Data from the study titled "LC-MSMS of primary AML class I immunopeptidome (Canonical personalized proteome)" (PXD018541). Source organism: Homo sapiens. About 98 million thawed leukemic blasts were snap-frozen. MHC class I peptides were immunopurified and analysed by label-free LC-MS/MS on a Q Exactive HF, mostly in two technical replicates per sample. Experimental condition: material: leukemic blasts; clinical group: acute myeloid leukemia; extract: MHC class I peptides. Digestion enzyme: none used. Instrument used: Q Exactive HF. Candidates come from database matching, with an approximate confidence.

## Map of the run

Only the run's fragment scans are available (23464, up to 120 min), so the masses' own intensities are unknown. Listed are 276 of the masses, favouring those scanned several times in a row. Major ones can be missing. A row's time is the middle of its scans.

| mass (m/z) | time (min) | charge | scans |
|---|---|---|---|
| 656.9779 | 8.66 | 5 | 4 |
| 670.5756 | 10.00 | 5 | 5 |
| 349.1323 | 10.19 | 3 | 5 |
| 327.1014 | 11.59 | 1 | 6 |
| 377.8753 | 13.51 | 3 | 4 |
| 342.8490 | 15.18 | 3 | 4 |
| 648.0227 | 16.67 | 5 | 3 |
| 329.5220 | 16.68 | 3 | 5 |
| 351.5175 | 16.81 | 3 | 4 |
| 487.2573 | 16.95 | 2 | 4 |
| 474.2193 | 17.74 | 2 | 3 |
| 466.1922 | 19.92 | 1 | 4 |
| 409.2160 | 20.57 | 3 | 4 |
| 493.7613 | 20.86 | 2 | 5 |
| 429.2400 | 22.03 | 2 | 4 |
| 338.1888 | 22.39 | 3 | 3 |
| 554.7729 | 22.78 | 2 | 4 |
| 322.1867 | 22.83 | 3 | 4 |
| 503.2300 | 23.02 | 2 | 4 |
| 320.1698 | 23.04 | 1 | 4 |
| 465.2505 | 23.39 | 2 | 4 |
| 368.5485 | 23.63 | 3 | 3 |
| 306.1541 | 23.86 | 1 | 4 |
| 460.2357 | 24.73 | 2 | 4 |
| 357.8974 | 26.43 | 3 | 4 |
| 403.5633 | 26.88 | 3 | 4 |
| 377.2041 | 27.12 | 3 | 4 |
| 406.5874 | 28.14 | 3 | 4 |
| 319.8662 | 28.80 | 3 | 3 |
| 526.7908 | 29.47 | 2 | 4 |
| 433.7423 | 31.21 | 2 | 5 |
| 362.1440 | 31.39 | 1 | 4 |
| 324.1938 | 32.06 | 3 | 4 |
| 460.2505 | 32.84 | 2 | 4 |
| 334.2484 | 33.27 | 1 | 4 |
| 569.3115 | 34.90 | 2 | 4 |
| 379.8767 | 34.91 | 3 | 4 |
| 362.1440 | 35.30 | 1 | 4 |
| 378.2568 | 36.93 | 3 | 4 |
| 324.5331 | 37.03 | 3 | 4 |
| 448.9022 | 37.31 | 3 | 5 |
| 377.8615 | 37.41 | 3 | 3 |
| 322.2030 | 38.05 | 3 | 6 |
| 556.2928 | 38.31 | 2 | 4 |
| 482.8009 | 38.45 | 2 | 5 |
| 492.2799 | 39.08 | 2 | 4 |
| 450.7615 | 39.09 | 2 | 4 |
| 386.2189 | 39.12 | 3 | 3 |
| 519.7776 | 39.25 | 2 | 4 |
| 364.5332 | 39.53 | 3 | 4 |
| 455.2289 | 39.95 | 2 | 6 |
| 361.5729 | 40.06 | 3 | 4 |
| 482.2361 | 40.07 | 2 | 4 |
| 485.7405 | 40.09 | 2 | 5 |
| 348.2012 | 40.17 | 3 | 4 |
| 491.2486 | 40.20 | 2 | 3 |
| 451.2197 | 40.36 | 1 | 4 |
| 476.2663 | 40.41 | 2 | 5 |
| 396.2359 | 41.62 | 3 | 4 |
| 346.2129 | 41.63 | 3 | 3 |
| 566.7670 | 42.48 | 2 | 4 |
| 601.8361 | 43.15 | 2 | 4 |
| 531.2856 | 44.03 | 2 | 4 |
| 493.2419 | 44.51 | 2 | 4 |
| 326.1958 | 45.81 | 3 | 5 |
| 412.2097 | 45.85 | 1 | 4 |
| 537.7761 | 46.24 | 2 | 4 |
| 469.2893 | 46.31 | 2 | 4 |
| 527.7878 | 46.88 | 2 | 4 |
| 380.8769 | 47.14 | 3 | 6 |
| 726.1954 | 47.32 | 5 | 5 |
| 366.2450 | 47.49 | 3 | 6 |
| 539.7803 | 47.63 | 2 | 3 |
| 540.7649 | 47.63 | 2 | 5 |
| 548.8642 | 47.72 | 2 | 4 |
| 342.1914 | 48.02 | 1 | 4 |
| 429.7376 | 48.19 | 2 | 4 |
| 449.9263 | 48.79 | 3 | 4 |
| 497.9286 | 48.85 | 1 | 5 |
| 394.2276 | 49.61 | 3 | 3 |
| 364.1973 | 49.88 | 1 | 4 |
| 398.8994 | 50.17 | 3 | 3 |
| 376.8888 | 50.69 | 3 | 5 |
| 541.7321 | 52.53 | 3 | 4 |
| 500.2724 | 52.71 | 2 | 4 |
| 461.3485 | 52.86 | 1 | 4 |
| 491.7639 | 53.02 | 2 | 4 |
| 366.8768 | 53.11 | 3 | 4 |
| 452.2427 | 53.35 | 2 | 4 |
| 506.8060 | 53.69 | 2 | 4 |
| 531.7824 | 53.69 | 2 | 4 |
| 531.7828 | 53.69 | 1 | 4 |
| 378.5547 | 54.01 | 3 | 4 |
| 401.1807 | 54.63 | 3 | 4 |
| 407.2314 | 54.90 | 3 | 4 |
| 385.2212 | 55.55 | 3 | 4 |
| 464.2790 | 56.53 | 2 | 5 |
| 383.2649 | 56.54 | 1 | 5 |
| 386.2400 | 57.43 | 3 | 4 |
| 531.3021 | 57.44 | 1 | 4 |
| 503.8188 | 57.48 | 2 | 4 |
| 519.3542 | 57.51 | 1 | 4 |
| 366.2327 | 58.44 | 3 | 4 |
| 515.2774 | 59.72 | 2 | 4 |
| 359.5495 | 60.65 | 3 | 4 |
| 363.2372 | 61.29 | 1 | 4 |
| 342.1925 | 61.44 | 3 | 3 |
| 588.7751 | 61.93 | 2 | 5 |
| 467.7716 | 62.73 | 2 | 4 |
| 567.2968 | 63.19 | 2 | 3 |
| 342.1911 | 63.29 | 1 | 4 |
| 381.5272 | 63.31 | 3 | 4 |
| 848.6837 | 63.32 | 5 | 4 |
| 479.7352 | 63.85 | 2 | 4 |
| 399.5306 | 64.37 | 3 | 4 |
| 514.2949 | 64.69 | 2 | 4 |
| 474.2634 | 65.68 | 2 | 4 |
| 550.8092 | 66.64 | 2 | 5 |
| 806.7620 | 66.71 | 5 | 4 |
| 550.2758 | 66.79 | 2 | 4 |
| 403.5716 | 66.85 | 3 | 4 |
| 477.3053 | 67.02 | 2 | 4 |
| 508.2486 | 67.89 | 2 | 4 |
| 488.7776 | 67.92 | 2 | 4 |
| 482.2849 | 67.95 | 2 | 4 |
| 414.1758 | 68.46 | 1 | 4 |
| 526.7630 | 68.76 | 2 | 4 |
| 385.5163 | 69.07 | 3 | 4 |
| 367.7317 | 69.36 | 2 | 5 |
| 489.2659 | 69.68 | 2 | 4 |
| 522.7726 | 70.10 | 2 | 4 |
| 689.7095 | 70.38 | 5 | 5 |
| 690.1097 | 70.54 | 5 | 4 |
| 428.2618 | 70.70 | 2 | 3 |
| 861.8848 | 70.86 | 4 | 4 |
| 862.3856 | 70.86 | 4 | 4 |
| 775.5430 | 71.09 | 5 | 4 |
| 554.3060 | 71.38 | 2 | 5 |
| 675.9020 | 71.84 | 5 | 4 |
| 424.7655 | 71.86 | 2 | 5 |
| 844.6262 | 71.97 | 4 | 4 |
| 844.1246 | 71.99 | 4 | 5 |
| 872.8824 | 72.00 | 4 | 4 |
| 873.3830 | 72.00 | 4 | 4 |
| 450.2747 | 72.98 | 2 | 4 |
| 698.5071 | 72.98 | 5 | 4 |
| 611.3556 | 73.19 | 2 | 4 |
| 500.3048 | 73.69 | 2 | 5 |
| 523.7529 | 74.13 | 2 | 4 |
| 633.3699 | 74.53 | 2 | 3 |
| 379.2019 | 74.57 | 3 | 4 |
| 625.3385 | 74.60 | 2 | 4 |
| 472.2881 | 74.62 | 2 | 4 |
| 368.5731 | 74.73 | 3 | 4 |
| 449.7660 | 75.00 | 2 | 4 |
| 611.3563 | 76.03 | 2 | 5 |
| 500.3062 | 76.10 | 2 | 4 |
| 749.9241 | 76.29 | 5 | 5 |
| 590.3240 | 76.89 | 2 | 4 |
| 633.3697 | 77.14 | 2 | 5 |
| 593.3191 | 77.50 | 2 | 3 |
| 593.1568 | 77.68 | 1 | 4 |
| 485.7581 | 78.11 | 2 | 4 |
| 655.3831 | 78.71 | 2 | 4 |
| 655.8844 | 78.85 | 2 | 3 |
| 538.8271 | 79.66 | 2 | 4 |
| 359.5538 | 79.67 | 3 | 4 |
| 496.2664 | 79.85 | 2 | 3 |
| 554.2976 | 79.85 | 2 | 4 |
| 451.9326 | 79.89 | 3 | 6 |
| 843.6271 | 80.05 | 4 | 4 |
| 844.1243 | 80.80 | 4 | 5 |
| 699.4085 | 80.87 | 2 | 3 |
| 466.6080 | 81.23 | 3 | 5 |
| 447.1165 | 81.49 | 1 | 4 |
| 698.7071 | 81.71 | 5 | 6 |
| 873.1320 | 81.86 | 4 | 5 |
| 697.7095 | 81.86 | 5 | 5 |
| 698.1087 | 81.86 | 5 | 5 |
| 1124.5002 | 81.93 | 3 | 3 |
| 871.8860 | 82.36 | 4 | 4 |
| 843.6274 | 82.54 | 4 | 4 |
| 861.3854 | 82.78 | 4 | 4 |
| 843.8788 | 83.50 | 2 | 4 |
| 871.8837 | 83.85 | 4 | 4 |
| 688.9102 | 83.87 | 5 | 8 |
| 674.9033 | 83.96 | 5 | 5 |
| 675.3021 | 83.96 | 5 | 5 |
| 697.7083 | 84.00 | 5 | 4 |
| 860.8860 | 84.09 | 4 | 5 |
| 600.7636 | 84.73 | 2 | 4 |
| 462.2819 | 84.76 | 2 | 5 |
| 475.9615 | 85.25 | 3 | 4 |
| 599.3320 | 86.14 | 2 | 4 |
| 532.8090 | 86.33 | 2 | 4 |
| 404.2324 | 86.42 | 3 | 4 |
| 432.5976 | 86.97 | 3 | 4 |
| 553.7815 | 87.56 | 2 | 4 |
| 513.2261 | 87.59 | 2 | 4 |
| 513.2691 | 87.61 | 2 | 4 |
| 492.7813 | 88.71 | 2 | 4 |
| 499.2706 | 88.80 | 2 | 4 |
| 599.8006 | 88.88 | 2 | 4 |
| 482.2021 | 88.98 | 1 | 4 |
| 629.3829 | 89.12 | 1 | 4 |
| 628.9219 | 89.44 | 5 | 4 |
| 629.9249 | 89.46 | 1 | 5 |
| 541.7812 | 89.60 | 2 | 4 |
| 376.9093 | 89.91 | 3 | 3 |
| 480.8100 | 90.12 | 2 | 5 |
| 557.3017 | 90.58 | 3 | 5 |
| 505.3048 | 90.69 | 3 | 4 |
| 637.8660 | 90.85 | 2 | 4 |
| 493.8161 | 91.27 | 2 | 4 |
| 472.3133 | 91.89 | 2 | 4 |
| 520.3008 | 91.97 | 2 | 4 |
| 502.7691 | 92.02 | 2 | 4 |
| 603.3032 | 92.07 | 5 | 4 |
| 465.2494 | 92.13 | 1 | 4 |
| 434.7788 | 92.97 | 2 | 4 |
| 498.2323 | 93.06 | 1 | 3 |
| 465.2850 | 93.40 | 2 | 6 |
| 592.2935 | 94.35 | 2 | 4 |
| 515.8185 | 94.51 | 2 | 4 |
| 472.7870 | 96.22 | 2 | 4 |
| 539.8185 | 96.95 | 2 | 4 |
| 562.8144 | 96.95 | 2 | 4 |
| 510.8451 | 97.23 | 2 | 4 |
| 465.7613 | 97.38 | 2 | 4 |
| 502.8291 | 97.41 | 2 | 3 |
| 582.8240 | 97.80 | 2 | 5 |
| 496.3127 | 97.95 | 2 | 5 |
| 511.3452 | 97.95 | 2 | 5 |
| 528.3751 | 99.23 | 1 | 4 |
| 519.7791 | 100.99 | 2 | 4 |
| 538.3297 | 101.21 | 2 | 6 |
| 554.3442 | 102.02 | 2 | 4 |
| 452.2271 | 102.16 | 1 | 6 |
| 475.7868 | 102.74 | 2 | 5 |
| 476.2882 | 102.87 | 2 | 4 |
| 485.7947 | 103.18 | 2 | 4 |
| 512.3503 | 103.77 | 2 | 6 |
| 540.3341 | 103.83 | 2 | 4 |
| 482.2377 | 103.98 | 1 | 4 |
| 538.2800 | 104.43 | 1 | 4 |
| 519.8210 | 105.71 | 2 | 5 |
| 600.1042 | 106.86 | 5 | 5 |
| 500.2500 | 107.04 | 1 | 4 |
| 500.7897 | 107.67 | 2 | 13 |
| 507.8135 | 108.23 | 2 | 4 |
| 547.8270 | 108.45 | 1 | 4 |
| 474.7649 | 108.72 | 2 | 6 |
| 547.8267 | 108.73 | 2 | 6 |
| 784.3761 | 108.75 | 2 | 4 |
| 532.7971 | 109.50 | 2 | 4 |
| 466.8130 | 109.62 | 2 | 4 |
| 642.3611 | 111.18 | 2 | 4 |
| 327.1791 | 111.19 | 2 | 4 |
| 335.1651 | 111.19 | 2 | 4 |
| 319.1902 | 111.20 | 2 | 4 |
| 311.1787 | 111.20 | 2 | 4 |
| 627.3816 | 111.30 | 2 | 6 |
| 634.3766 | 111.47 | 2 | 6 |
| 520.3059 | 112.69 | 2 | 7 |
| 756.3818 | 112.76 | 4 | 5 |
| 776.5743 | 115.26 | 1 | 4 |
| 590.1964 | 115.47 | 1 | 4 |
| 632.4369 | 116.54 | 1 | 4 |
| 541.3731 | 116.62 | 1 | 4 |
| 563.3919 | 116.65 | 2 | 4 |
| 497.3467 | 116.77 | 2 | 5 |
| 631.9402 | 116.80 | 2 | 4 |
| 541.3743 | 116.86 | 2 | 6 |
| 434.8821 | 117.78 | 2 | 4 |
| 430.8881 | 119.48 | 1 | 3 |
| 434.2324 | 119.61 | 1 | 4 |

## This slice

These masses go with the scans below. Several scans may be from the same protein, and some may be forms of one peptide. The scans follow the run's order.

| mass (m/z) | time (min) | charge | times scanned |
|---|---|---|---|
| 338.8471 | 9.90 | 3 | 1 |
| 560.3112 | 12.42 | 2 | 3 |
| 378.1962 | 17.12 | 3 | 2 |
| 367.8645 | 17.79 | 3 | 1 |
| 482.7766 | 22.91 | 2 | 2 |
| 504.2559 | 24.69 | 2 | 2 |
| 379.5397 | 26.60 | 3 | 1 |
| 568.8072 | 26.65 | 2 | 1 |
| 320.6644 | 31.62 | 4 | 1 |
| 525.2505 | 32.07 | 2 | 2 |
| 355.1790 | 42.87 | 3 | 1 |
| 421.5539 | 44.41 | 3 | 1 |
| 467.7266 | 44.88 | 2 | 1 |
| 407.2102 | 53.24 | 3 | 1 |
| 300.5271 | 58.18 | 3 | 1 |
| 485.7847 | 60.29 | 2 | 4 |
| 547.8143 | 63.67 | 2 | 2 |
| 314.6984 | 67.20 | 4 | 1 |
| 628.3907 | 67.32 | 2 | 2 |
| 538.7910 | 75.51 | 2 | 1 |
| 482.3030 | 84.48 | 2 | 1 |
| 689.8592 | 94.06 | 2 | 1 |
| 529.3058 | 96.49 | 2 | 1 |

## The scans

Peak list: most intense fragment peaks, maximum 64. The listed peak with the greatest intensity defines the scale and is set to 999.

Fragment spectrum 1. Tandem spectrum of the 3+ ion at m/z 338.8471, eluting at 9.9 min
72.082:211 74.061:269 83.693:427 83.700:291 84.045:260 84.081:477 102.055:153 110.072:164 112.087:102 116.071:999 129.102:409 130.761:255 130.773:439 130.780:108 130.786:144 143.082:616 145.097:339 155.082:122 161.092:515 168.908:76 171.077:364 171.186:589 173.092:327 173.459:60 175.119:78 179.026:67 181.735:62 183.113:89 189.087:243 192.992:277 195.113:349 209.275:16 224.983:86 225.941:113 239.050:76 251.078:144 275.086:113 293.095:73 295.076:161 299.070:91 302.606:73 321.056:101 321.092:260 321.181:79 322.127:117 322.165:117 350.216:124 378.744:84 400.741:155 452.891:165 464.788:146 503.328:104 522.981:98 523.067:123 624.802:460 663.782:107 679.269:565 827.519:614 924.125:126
Ion assignments: no assignments
Proposed peptide: no reliable match

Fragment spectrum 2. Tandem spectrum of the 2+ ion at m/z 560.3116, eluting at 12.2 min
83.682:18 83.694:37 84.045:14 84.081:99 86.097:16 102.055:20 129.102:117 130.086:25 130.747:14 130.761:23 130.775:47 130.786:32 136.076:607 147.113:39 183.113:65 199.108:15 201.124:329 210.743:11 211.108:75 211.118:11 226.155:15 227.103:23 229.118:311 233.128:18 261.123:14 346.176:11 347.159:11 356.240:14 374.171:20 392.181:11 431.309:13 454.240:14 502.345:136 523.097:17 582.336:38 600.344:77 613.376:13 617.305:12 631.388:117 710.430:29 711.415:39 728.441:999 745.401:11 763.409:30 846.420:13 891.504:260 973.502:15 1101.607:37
Ion assignments:
- 147.113: y1
- 431.309: y3
- 502.345: y4
- 631.388: y5
- 728.441: y6
- 891.504: y7
- 229.118: b2
- 392.181: b3
- 973.502: b8
- 129.102: y1-H2O
- 130.086: y1-NH3
- 613.376: y5-H2O
- 710.430: y6-H2O
- 711.415: y6-NH3
- 211.108: b2-H2O
- 374.171: b3-H2O
- 102.055: a1
- 201.124: a2
- 199.108: internal-PE-CO
- 227.103: internal-PE
- 233.128: internal-YP-CO
- 261.123: internal-YP
- 356.240: internal-ARK
- 454.240: internal-PEAR
- 582.336: internal-PEARK
- 84.045: immonium E-H2O
- 84.081: immonium K-NH3
- 136.076: immonium Y
Proposed peptide: EVYPEARKK (99%)

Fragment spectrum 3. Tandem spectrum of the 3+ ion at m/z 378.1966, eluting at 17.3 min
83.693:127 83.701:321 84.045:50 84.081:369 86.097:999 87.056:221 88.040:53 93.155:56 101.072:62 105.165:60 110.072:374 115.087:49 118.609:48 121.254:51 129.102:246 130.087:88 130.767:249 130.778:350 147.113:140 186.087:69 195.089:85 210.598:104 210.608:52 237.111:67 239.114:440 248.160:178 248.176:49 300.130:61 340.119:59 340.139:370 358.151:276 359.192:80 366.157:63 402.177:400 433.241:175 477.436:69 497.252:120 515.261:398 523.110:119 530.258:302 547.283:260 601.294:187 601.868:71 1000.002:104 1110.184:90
Ion assignments:
- 147.113: y1
- 248.160: y2
- 433.241: y4
- 547.283: y5
- 239.114: b2
- 402.177: b3
- 515.261: b4
- 129.102: y1-H2O
- 130.087: y1-NH3
- 359.192: y3-NH3
- 530.258: y5-NH3
- 601.294: y6-NH3
- 497.252: b4-H2O
- 186.087: internal-AN
- 300.130: internal-NGQ
- 84.045: immonium Q-NH3
- 84.081: immonium K-NH3
- 86.097: immonium L/I
- 87.056: immonium N
- 101.072: immonium Q
- 110.072: immonium H
Proposed peptide: HTYLANGQTK (99%)

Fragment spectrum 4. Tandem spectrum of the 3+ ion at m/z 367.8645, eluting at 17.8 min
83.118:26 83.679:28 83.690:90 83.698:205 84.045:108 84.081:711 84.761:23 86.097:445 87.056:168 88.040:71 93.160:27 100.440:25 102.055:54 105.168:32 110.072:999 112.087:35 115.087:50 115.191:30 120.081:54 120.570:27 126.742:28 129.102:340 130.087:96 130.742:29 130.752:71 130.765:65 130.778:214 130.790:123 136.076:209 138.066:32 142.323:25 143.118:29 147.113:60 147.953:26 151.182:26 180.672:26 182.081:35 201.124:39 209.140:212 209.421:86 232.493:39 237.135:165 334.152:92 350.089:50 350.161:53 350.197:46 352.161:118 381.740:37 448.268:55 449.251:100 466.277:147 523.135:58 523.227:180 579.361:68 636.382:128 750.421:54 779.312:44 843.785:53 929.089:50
Ion assignments:
- 147.113: y1
- 466.277: y3
- 579.361: y4
- 636.382: y5
- 750.421: y6
- 237.135: b2
- 352.161: b3
- 523.227: b5
- 129.102: y1-H2O
- 130.087: y1-NH3
- 448.268: y3-H2O
- 449.251: y3-NH3
- 334.152: b3-H2O
- 209.140: a2
- 84.081: immonium K-NH3
- 86.097: immonium L/I
- 87.056: immonium N
- 88.040: immonium D
- 110.072: immonium H
- 112.087: immonium R-NH3
- 136.076: immonium Y
Proposed peptide: HVDNGIRYK (99%)

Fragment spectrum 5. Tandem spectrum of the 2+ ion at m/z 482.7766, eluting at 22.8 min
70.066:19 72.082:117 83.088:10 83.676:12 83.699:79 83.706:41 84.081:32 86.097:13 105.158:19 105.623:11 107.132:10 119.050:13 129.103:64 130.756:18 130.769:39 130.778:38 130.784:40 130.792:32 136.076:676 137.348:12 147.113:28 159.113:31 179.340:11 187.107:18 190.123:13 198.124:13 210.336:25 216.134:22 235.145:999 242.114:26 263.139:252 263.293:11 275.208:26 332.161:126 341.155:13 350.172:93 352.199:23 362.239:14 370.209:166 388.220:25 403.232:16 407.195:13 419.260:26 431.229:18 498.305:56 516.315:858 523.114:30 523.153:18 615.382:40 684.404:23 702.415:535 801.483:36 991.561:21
Ion assignments:
- 147.113: y1
- 275.208: y2
- 362.239: y3
- 419.260: y4
- 516.315: y5
- 615.382: y6
- 702.415: y7
- 801.483: y8
- 263.139: b2
- 350.172: b3
- 129.103: y1-H2O
- 498.305: y5-H2O
- 684.404: y7-H2O
- 332.161: b3-H2O
- 431.229: b4-H2O
- 235.145: a2
- 159.113: internal-VS-CO
- 187.107: internal-VS
- 198.124: internal-SK-H2O
- 216.134: internal-SK
- 242.114: internal-PGS
- 370.209: internal-PGSK
- 70.066: immonium P
- 72.082: immonium V
- 84.081: immonium K-NH3
- 136.076: immonium Y
Proposed peptide: YVSVPGSKK (99%)

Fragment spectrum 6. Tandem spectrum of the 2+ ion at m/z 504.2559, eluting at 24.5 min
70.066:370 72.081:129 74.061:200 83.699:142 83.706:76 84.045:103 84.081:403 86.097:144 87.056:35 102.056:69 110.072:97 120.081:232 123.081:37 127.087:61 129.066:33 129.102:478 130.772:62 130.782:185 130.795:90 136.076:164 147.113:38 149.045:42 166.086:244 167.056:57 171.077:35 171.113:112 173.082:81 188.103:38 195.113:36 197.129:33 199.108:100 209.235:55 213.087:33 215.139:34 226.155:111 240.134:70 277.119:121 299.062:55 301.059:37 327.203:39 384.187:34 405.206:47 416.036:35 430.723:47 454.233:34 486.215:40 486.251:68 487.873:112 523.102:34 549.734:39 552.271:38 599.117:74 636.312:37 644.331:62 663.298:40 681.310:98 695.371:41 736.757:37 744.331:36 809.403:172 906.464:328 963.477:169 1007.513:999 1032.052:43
Ion assignments:
- 166.086: y1
- 552.271: y4
- 681.310: y5
- 809.403: y6
- 405.206: y6(2+)
- 906.464: y7
- 199.108: b2
- 327.203: b3
- 277.119: y2-H2O
- 663.298: y5-H2O
- 695.371: b6-H2O
- 74.061: a1
- 171.113: a2
- 70.066: immonium P
- 84.045: immonium E-H2O
- 84.081: immonium K-NH3
- 102.056: immonium E
- 120.081: immonium F
Proposed peptide: TPKEKEEF (99%)

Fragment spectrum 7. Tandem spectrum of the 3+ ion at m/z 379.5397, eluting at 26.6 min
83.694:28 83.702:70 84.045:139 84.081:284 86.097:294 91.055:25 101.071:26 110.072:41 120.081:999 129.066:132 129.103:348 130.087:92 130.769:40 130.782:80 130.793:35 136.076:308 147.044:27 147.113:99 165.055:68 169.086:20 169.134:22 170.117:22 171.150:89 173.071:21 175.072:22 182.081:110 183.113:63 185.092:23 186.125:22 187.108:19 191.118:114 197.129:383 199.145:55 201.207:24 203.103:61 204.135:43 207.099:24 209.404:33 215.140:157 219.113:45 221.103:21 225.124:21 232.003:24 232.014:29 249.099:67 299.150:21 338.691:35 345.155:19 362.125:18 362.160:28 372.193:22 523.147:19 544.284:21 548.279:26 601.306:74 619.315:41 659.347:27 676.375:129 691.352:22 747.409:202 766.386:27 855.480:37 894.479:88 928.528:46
Ion assignments:
- 147.113: y1
- 204.135: y2
- 676.375: y6
- 338.691: y6(2+)
- 747.409: y7
- 894.479: y8
- 129.103: y1-H2O
- 130.087: y1-NH3
- 186.125: y2-H2O
- 187.108: y2-NH3
- 659.347: y6-NH3
- 225.124: b2-H2O
- 372.193: b3-H2O
- 215.140: a2
- 191.118: internal-FA-CO
- 219.113: internal-FA
- 84.045: immonium E-H2O
- 84.081: immonium K-NH3
- 86.097: immonium L/I
- 101.071: immonium Q
- 120.081: immonium F
Proposed peptide: EIFASRQTGK (99%)

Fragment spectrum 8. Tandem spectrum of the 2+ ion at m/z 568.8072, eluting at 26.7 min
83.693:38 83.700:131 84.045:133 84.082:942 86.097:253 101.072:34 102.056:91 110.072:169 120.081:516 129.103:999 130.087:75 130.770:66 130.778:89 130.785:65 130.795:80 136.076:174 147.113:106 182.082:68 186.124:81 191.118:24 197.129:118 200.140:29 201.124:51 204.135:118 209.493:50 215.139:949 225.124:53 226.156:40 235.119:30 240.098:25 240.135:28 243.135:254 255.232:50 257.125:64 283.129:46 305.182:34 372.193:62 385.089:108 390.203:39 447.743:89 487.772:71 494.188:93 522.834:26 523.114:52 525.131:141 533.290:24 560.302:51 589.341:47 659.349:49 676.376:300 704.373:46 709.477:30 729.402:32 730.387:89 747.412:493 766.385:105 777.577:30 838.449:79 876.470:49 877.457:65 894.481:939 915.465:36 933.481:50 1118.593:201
Same neutral mass as scan 7, in a different charge state and at about the same time. Recurring here: that scan's y1, y2, y6, y7 and y8.
Ion assignments:
- 147.113: y1
- 204.135: y2
- 305.182: y3
- 589.341: y5
- 676.376: y6
- 747.412: y7
- 894.481: y8
- 447.743: y8(2+)
- 243.135: b2
- 390.203: b3
- 704.373: b6
- 933.481: b8
- 129.103: y1-H2O
- 130.087: y1-NH3
- 186.124: y2-H2O
- 659.349: y6-NH3
- 729.402: y7-H2O
- 730.387: y7-NH3
- 876.470: y8-H2O
- 877.457: y8-NH3
- 225.124: b2-H2O
- 372.193: b3-H2O
- 915.465: b8-H2O
- 102.056: a1
- 215.139: a2
- 84.045: immonium E-H2O
- 84.082: immonium K-NH3
- 86.097: immonium L/I
- 101.072: immonium Q
- 120.081: immonium F
Proposed peptide: EIFASRQTGK (99%)

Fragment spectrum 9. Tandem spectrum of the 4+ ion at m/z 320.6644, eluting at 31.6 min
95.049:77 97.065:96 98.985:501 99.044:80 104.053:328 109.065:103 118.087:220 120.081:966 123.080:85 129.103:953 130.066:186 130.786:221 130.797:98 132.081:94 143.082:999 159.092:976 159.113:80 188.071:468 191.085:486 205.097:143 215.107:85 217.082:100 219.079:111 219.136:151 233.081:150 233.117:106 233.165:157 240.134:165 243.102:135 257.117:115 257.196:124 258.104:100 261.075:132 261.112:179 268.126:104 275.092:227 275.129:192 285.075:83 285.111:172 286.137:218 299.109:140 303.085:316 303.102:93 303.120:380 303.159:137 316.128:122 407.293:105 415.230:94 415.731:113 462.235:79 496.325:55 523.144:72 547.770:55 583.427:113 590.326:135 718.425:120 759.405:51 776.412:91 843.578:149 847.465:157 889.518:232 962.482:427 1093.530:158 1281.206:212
Ion assignments:
- 205.097: y1
- 462.235: y3
- 590.326: y4
- 718.425: y5
- 847.465: y6
- 962.482: y7
- 1093.530: y8
- 316.128: y2-H2O
- 415.230: y6-H2O(2+)
- 159.113: a2
- 104.053: immonium M
- 159.092: immonium W
Proposed peptide: VSMDEKKKEW (99%)

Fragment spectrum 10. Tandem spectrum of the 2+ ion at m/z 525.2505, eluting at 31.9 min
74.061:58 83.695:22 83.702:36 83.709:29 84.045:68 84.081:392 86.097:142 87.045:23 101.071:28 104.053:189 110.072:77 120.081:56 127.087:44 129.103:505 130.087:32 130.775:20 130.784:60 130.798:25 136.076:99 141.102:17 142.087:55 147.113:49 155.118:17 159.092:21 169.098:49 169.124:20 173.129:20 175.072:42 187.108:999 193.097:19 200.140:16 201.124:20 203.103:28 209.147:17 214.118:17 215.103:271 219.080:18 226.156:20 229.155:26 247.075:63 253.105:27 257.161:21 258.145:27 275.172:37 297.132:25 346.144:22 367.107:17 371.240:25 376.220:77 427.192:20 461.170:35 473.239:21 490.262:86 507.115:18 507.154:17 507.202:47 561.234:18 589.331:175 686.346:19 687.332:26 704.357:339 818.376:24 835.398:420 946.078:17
Ion assignments:
- 147.113: y1
- 275.172: y2
- 376.220: y3
- 490.262: y4
- 589.331: y5
- 704.357: y6
- 835.398: y7
- 215.103: b2
- 346.144: b3
- 461.170: b4
- 129.103: y1-H2O
- 130.087: y1-NH3
- 257.161: y2-H2O
- 258.145: y2-NH3
- 473.239: y4-NH3
- 686.346: y6-H2O
- 687.332: y6-NH3
- 818.376: y7-NH3
- 187.108: a2
- 214.118: internal-VN
- 219.080: internal-MD-CO
- 247.075: internal-MD
- 74.061: immonium T
- 84.045: immonium Q-NH3
- 84.081: immonium K-NH3
- 101.071: immonium Q
- 104.053: immonium M
Proposed peptide: DVMDVNTQK (99%)

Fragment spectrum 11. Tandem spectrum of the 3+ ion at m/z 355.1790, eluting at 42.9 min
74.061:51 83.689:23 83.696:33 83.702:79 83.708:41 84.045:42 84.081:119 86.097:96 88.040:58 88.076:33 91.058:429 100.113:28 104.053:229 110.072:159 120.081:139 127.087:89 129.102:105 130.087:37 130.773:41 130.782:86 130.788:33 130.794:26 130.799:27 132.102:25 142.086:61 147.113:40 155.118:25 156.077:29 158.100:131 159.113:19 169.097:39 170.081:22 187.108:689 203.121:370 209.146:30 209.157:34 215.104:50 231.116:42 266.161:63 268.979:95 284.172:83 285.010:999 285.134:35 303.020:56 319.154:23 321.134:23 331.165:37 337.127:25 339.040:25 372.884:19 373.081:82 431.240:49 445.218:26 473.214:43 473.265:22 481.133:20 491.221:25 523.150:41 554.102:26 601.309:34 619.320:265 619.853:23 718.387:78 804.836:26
Ion assignments:
- 147.113: y1
- 74.061: y1(2+)
- 284.172: y2
- 431.240: y3
- 619.320: y5
- 718.387: y6
- 215.104: b2
- 445.218: b4
- 129.102: y1-H2O
- 130.087: y1-NH3
- 266.161: y2-H2O
- 601.309: y5-H2O
- 88.040: a1
- 187.108: a2
- 473.214: internal-STFH
- 84.081: immonium K-NH3
- 104.053: immonium M
- 110.072: immonium H
- 120.081: immonium F
Proposed peptide: DVMVSTFHK (99%)

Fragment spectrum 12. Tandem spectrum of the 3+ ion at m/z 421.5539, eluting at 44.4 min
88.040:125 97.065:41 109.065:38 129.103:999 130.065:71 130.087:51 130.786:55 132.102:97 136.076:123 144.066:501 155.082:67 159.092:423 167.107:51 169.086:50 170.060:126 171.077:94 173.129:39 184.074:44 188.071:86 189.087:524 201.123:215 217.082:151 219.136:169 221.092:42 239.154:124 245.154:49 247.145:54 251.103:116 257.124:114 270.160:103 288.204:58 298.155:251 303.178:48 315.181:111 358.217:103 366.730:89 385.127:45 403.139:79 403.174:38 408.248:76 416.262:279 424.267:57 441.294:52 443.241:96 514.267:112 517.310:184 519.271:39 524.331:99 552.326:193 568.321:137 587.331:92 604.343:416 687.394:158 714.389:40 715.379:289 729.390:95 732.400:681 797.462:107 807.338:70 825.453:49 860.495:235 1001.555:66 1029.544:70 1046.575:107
Ion assignments:
- 132.102: y1
- 288.204: y2
- 416.262: y3
- 517.310: y4
- 604.343: y5
- 732.400: y6
- 860.495: y7
- 1046.575: y8
- 217.082: b2
- 714.389: y6-H2O
- 715.379: y6-NH3
- 1029.544: y8-NH3
- 257.124: b4-H2O(2+)
- 88.040: a1
- 189.087: a2
- 315.181: internal-WK
- 443.241: internal-WKQ
- 159.092: immonium W
Proposed peptide: DTWKQSTQRL (99%)

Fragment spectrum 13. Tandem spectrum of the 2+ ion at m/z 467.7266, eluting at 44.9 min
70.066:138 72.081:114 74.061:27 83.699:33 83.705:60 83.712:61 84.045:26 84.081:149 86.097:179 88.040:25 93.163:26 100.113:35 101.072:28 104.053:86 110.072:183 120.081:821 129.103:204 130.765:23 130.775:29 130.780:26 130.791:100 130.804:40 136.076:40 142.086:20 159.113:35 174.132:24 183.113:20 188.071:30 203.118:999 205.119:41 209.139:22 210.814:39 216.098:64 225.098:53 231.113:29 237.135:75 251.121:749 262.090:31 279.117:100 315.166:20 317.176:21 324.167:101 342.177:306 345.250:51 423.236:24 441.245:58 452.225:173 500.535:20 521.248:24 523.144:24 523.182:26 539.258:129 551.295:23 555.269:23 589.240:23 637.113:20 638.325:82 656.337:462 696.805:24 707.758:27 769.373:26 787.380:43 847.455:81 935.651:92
Ion assignments:
- 205.119: y2
- 342.177: y3
- 441.245: y4
- 656.337: y6
- 787.380: y7
- 279.117: b2
- 324.167: y3-H2O
- 423.236: y4-H2O
- 551.295: y5-H2O
- 638.325: y6-H2O
- 769.373: y7-H2O
- 251.121: a2
- 209.139: internal-VH-CO
- 216.098: internal-SQ
- 225.098: internal-HS
- 237.135: internal-VH
- 315.166: internal-SQV
- 452.225: internal-SQVH
- 72.081: immonium V
- 84.045: immonium Q-NH3
- 101.072: immonium Q
- 104.053: immonium M
- 110.072: immonium H
- 120.081: immonium F
Proposed peptide: FMSQVHSV (99%)

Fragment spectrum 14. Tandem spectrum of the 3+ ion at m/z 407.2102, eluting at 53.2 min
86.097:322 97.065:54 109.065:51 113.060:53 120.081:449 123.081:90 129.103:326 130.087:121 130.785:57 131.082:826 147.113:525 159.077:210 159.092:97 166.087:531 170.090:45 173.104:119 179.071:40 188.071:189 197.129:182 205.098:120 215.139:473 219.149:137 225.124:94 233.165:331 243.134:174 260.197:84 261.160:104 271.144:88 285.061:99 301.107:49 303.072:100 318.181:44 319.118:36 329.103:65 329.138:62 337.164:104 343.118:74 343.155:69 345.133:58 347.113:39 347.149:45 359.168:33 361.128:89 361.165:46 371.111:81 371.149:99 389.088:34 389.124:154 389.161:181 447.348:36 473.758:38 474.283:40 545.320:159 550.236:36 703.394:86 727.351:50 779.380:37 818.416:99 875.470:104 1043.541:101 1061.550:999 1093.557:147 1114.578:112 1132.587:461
Ion assignments:
- 205.098: y1
- 318.181: y2
- 474.283: y3
- 545.320: y4
- 703.394: y6
- 818.416: y7
- 1061.550: y9
- 1132.587: y10
- 159.077: b2
- 1043.541: y9-H2O
- 1114.578: y10-H2O
- 131.082: a2
- 359.168: internal-SRD
- 86.097: immonium L/I
- 159.092: immonium W
Proposed peptide: SASRDGTARLW (99%)

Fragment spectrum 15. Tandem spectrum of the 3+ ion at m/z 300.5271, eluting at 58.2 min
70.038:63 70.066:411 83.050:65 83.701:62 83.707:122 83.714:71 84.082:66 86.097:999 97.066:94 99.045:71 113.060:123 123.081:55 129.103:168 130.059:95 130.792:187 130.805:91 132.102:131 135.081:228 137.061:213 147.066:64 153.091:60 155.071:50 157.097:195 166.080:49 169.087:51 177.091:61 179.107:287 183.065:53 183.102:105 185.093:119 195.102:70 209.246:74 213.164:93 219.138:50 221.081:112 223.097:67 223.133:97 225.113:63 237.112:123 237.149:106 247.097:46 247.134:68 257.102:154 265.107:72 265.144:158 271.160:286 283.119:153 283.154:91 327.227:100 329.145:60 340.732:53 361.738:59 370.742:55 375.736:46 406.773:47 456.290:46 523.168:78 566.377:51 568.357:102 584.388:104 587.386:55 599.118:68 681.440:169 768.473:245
Ion assignments:
- 132.102: y1
- 219.138: y2
- 587.386: y5
- 406.773: y7(2+)
- 185.093: b2
- 157.097: b3(2+)
- 568.357: b5
- 681.440: b6
- 768.473: b7
- 375.736: b7-H2O(2+)
- 456.290: internal-VRLS
- 70.066: immonium P
- 84.082: immonium K-NH3
- 86.097: immonium L/I
Proposed peptide: SPKVRLSL (99%)

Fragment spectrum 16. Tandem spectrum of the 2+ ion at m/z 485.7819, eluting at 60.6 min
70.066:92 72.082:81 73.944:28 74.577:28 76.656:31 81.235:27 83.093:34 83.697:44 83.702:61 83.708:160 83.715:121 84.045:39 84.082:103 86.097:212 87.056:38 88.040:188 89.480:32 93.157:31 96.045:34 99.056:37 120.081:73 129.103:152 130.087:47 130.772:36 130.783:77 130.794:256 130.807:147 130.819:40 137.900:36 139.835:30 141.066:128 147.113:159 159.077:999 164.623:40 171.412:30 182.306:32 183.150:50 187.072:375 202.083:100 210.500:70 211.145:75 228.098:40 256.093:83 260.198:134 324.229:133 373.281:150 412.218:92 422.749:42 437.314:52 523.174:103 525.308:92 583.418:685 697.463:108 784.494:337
Ion assignments:
- 147.113: y1
- 260.198: y2
- 373.281: y3
- 583.418: y5
- 697.463: y6
- 784.494: y7
- 187.072: b2
- 129.103: y1-H2O
- 130.087: y1-NH3
- 256.093: b3-H2O
- 88.040: a1
- 159.077: a2
- 183.150: internal-PL-CO
- 202.083: internal-SN
- 211.145: internal-PL
- 324.229: internal-PLL
- 412.218: internal-SNPL
- 437.314: internal-PLLL
- 70.066: immonium P
- 84.082: immonium K-NH3
- 86.097: immonium L/I
- 87.056: immonium N
Proposed peptide: DASNPLLLK (99%)

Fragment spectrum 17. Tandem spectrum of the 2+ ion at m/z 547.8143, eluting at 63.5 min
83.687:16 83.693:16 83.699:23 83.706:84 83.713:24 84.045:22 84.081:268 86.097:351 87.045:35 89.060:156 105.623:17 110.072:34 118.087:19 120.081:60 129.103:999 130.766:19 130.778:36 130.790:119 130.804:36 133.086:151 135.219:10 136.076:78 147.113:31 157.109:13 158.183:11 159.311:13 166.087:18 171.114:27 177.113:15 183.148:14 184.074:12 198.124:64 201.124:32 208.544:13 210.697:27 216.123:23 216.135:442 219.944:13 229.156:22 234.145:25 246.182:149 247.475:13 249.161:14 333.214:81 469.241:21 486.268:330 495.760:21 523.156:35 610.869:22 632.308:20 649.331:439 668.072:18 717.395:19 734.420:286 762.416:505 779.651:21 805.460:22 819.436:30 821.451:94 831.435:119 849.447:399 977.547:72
Ion assignments:
- 118.087: y1
- 246.182: y2
- 333.214: y3
- 486.268: b4
- 649.331: b5
- 762.416: b6
- 849.447: b7
- 977.547: b8
- 229.156: y2-NH3
- 469.241: b4-NH3
- 632.308: b5-NH3
- 831.435: b7-H2O
- 734.420: a6
- 821.451: a7
- 198.124: internal-SK-H2O
- 201.124: internal-IS
- 216.135: internal-SK
- 84.081: immonium K-NH3
- 86.097: immonium L/I
- 136.076: immonium Y
Proposed peptide: RLTDYISKV (99%)

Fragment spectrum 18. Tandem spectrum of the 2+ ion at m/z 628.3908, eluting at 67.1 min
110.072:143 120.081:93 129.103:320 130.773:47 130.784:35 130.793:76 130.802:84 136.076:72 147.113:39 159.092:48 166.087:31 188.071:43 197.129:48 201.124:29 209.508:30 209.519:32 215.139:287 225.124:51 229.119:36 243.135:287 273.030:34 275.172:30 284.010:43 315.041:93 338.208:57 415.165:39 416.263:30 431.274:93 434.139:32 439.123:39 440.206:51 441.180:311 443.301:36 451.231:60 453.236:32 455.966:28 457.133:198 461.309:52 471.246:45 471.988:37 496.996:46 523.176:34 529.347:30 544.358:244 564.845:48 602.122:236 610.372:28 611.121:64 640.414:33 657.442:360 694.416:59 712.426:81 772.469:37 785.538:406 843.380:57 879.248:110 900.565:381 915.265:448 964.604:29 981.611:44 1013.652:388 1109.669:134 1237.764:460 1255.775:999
Ion assignments:
- 147.113: y1
- 275.172: y2
- 431.274: y3
- 544.358: y4
- 657.442: y5
- 785.538: y6
- 900.565: y7
- 1013.652: y8
- 243.135: b2
- 471.246: b4
- 712.426: b6
- 981.611: b8
- 1109.669: b9
- 129.103: y1-H2O
- 640.414: y5-NH3
- 225.124: b2-H2O
- 338.208: b3-H2O
- 453.236: b4-H2O
- 694.416: b6-H2O
- 215.139: a2
- 1255.775: parent
Proposed peptide: ELLDKILRQK (99%)

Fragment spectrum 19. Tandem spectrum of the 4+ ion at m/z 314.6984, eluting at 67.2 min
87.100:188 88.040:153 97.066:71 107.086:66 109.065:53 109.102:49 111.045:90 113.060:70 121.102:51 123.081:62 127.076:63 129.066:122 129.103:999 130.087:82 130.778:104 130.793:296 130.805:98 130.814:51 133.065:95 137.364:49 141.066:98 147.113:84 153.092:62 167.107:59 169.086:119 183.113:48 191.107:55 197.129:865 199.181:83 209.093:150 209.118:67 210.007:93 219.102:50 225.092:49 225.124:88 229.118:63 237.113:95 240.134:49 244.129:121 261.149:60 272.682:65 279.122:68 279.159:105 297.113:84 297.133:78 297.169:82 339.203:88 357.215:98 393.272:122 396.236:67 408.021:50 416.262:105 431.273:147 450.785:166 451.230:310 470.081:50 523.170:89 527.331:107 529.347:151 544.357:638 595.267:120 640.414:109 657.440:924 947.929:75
Same neutral mass as scan 18, at another charge and at about the same time. The peaks in common include scan 18's y1, y3, y4 and y5.
Ion assignments:
- 147.113: y1
- 431.273: y3
- 544.357: y4
- 272.682: y4(2+)
- 657.440: y5
- 393.272: y6(2+)
- 450.785: y7(2+)
- 129.103: y1-H2O
- 130.087: y1-NH3
- 527.331: y4-NH3
- 640.414: y5-NH3
- 225.124: b2-H2O
- 357.215: internal-LDK
- 88.040: immonium D
Proposed peptide: ELLDKILRQK (99%)

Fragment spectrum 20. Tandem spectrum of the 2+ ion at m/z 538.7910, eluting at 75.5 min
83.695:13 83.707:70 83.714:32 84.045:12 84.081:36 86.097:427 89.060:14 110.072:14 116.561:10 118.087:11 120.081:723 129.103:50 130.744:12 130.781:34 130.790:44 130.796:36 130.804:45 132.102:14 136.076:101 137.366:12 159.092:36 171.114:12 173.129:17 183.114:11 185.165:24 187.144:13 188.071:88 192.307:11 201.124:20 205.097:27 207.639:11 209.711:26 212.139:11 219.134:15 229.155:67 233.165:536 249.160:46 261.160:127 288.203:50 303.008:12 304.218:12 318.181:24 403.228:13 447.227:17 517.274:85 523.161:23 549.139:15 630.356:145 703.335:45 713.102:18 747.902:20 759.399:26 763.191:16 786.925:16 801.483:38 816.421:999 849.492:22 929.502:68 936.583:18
Ion assignments:
- 132.102: y1
- 288.203: y2
- 403.228: y3
- 517.274: y4
- 630.356: y5
- 759.399: y6
- 816.421: y7
- 929.502: y8
- 261.160: b2
- 318.181: b3
- 447.227: b4
- 233.165: a2
- 171.114: internal-LG
- 84.045: immonium E-H2O
- 86.097: immonium L/I
- 120.081: immonium F
Proposed peptide: FLGEINDRL (99%)

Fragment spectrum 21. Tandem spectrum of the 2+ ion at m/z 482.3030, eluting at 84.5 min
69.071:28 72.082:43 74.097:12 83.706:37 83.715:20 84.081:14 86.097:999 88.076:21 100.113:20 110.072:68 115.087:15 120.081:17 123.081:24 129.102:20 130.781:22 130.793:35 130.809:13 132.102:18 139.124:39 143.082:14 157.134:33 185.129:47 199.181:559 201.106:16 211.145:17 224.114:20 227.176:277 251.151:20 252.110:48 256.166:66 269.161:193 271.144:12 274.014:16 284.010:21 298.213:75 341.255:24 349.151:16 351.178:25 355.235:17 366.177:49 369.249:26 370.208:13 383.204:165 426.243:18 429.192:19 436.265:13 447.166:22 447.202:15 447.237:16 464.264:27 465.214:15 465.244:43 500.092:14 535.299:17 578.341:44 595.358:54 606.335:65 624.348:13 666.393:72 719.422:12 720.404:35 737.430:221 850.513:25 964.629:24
Ion assignments:
- 132.102: y1
- 269.161: y2
- 383.204: y3
- 595.358: y5
- 666.393: y6
- 737.430: y7
- 850.513: y8
- 227.176: b2
- 298.213: b3
- 369.249: b4
- 251.151: y2-H2O
- 366.177: y3-NH3
- 464.264: y4-H2O
- 465.244: y4-NH3
- 720.404: y7-NH3
- 199.181: a2
- 341.255: a4
- 115.087: internal-AA-CO
- 143.082: internal-AA
- 157.134: internal-LA-CO
- 185.129: internal-LA
- 224.114: internal-NH-CO
- 252.110: internal-NH
- 256.166: internal-LAA
- 351.178: internal-VNH
- 355.235: internal-AAIV
- 72.082: immonium V
- 86.097: immonium L/I
- 110.072: immonium H
Proposed peptide: ILAAIVNHL (99%)

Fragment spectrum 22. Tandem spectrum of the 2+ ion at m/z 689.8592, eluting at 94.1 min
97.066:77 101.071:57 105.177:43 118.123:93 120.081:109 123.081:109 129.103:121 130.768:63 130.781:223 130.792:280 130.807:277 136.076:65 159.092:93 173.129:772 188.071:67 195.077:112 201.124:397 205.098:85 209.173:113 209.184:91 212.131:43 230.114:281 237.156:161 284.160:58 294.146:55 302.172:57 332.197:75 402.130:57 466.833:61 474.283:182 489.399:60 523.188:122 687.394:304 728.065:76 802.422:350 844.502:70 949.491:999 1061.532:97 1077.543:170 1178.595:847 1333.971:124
Ion assignments:
- 205.098: y1
- 474.283: y3
- 687.394: y5
- 802.422: y6
- 949.491: y7
- 1077.543: y8
- 1178.595: y9
- 201.124: b2
- 302.172: b3
- 1061.532: b9
- 284.160: b3-H2O
- 173.129: a2
- 230.114: internal-TQ
- 101.071: immonium Q
- 120.081: immonium F
- 159.092: immonium W
Proposed peptide: TVTQFDNVRLW (99%)

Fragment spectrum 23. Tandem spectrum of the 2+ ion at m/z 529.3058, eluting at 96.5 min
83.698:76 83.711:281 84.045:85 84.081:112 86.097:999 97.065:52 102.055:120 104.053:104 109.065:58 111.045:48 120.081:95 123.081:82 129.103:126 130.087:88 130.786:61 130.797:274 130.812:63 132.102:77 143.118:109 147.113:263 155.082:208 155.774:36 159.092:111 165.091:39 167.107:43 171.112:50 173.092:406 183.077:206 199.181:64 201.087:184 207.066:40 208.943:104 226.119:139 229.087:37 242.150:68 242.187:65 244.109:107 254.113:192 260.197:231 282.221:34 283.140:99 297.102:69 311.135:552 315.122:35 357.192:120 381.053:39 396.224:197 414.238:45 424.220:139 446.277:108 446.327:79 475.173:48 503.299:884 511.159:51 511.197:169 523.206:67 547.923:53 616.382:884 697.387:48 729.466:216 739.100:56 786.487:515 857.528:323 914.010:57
Ion assignments:
- 147.113: y1
- 260.197: y2
- 446.277: y3
- 503.299: y4
- 616.382: y5
- 729.466: y6
- 786.487: y7
- 857.528: y8
- 201.087: b2
- 129.103: y1-H2O
- 130.087: y1-NH3
- 242.187: y2-H2O
- 183.077: b2-H2O
- 254.113: b3-H2O
- 311.135: b4-H2O
- 424.220: b5-H2O
- 102.055: a1
- 173.092: a2
- 143.118: internal-GL-CO
- 171.112: internal-GL
- 242.150: internal-AGL
- 244.109: internal-GW
- 357.192: internal-IGW
- 84.045: immonium E-H2O
- 84.081: immonium K-NH3
- 86.097: immonium L/I
- 159.092: immonium W
Proposed peptide: EAAGLIGWLK (99%)

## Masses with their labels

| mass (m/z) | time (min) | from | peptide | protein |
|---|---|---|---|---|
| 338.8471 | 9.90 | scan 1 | unassigned | - |
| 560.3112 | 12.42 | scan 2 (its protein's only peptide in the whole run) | EVYPEARKK | SAP18 (rests on one peptide) |
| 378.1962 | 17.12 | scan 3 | HTYLANGQTK | TXNIP |
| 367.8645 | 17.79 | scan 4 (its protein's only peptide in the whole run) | HVDNGIRYK | TRMT12 (rests on one peptide) |
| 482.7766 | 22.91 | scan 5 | YVSVPGSKK | TXNIP |
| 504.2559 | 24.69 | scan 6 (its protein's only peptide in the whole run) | TPKEKEEF | UBQLN1 (or a close relative) (rests on one peptide) |
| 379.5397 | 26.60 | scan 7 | EIFASRQTGK | DCAF1 |
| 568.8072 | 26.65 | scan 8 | EIFASRQTGK | DCAF1 |
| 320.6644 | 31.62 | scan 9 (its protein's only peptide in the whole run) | VSMDEKKKEW | SURF4 (rests on one peptide) |
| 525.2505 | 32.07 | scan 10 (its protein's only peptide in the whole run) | DVMDVNTQK | KDM2B (or a close relative) (rests on one peptide) |
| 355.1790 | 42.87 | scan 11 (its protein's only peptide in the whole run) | DVMVSTFHK | S100A4 (rests on one peptide) |
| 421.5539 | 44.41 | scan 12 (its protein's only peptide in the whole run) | DTWKQSTQRL | IGF2 (rests on one peptide) |
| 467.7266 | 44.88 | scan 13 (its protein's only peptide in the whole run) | FMSQVHSV | TBC1D10C (rests on one peptide) |
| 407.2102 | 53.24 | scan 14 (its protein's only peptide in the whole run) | SASRDGTARLW | PAAF1 (rests on one peptide) |
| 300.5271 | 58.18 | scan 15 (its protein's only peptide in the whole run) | SPKVRLSL | TAPBPL (rests on one peptide) |
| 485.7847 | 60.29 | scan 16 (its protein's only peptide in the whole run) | DASNPLLLK | MAPKAPK2 (rests on one peptide) |
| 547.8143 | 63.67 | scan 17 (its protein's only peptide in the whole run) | RLTDYISKV | ARL6IP5 (rests on one peptide) |
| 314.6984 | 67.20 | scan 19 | ELLDKILRQK | RPS6KA1 (or a close relative) |
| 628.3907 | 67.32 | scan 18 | ELLDKILRQK | RPS6KA1 (or a close relative) |
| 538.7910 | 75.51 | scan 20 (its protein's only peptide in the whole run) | FLGEINDRL | ZSCAN16 (rests on one peptide) |
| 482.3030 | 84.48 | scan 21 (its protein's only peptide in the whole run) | ILAAIVNHL | NR2C2 (rests on one peptide) |
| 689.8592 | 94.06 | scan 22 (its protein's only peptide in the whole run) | TVTQFDNVRLW | SMARCC2 (rests on one peptide) |
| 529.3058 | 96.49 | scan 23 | EAAGLIGWLK | URB1 |

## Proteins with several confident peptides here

- Scans 3 and 5: 2 peptides of Thioredoxin-interacting protein (TXNIP, Q9H3M7). These scans cover residues 219-228 and 279-287 of its 391 residues.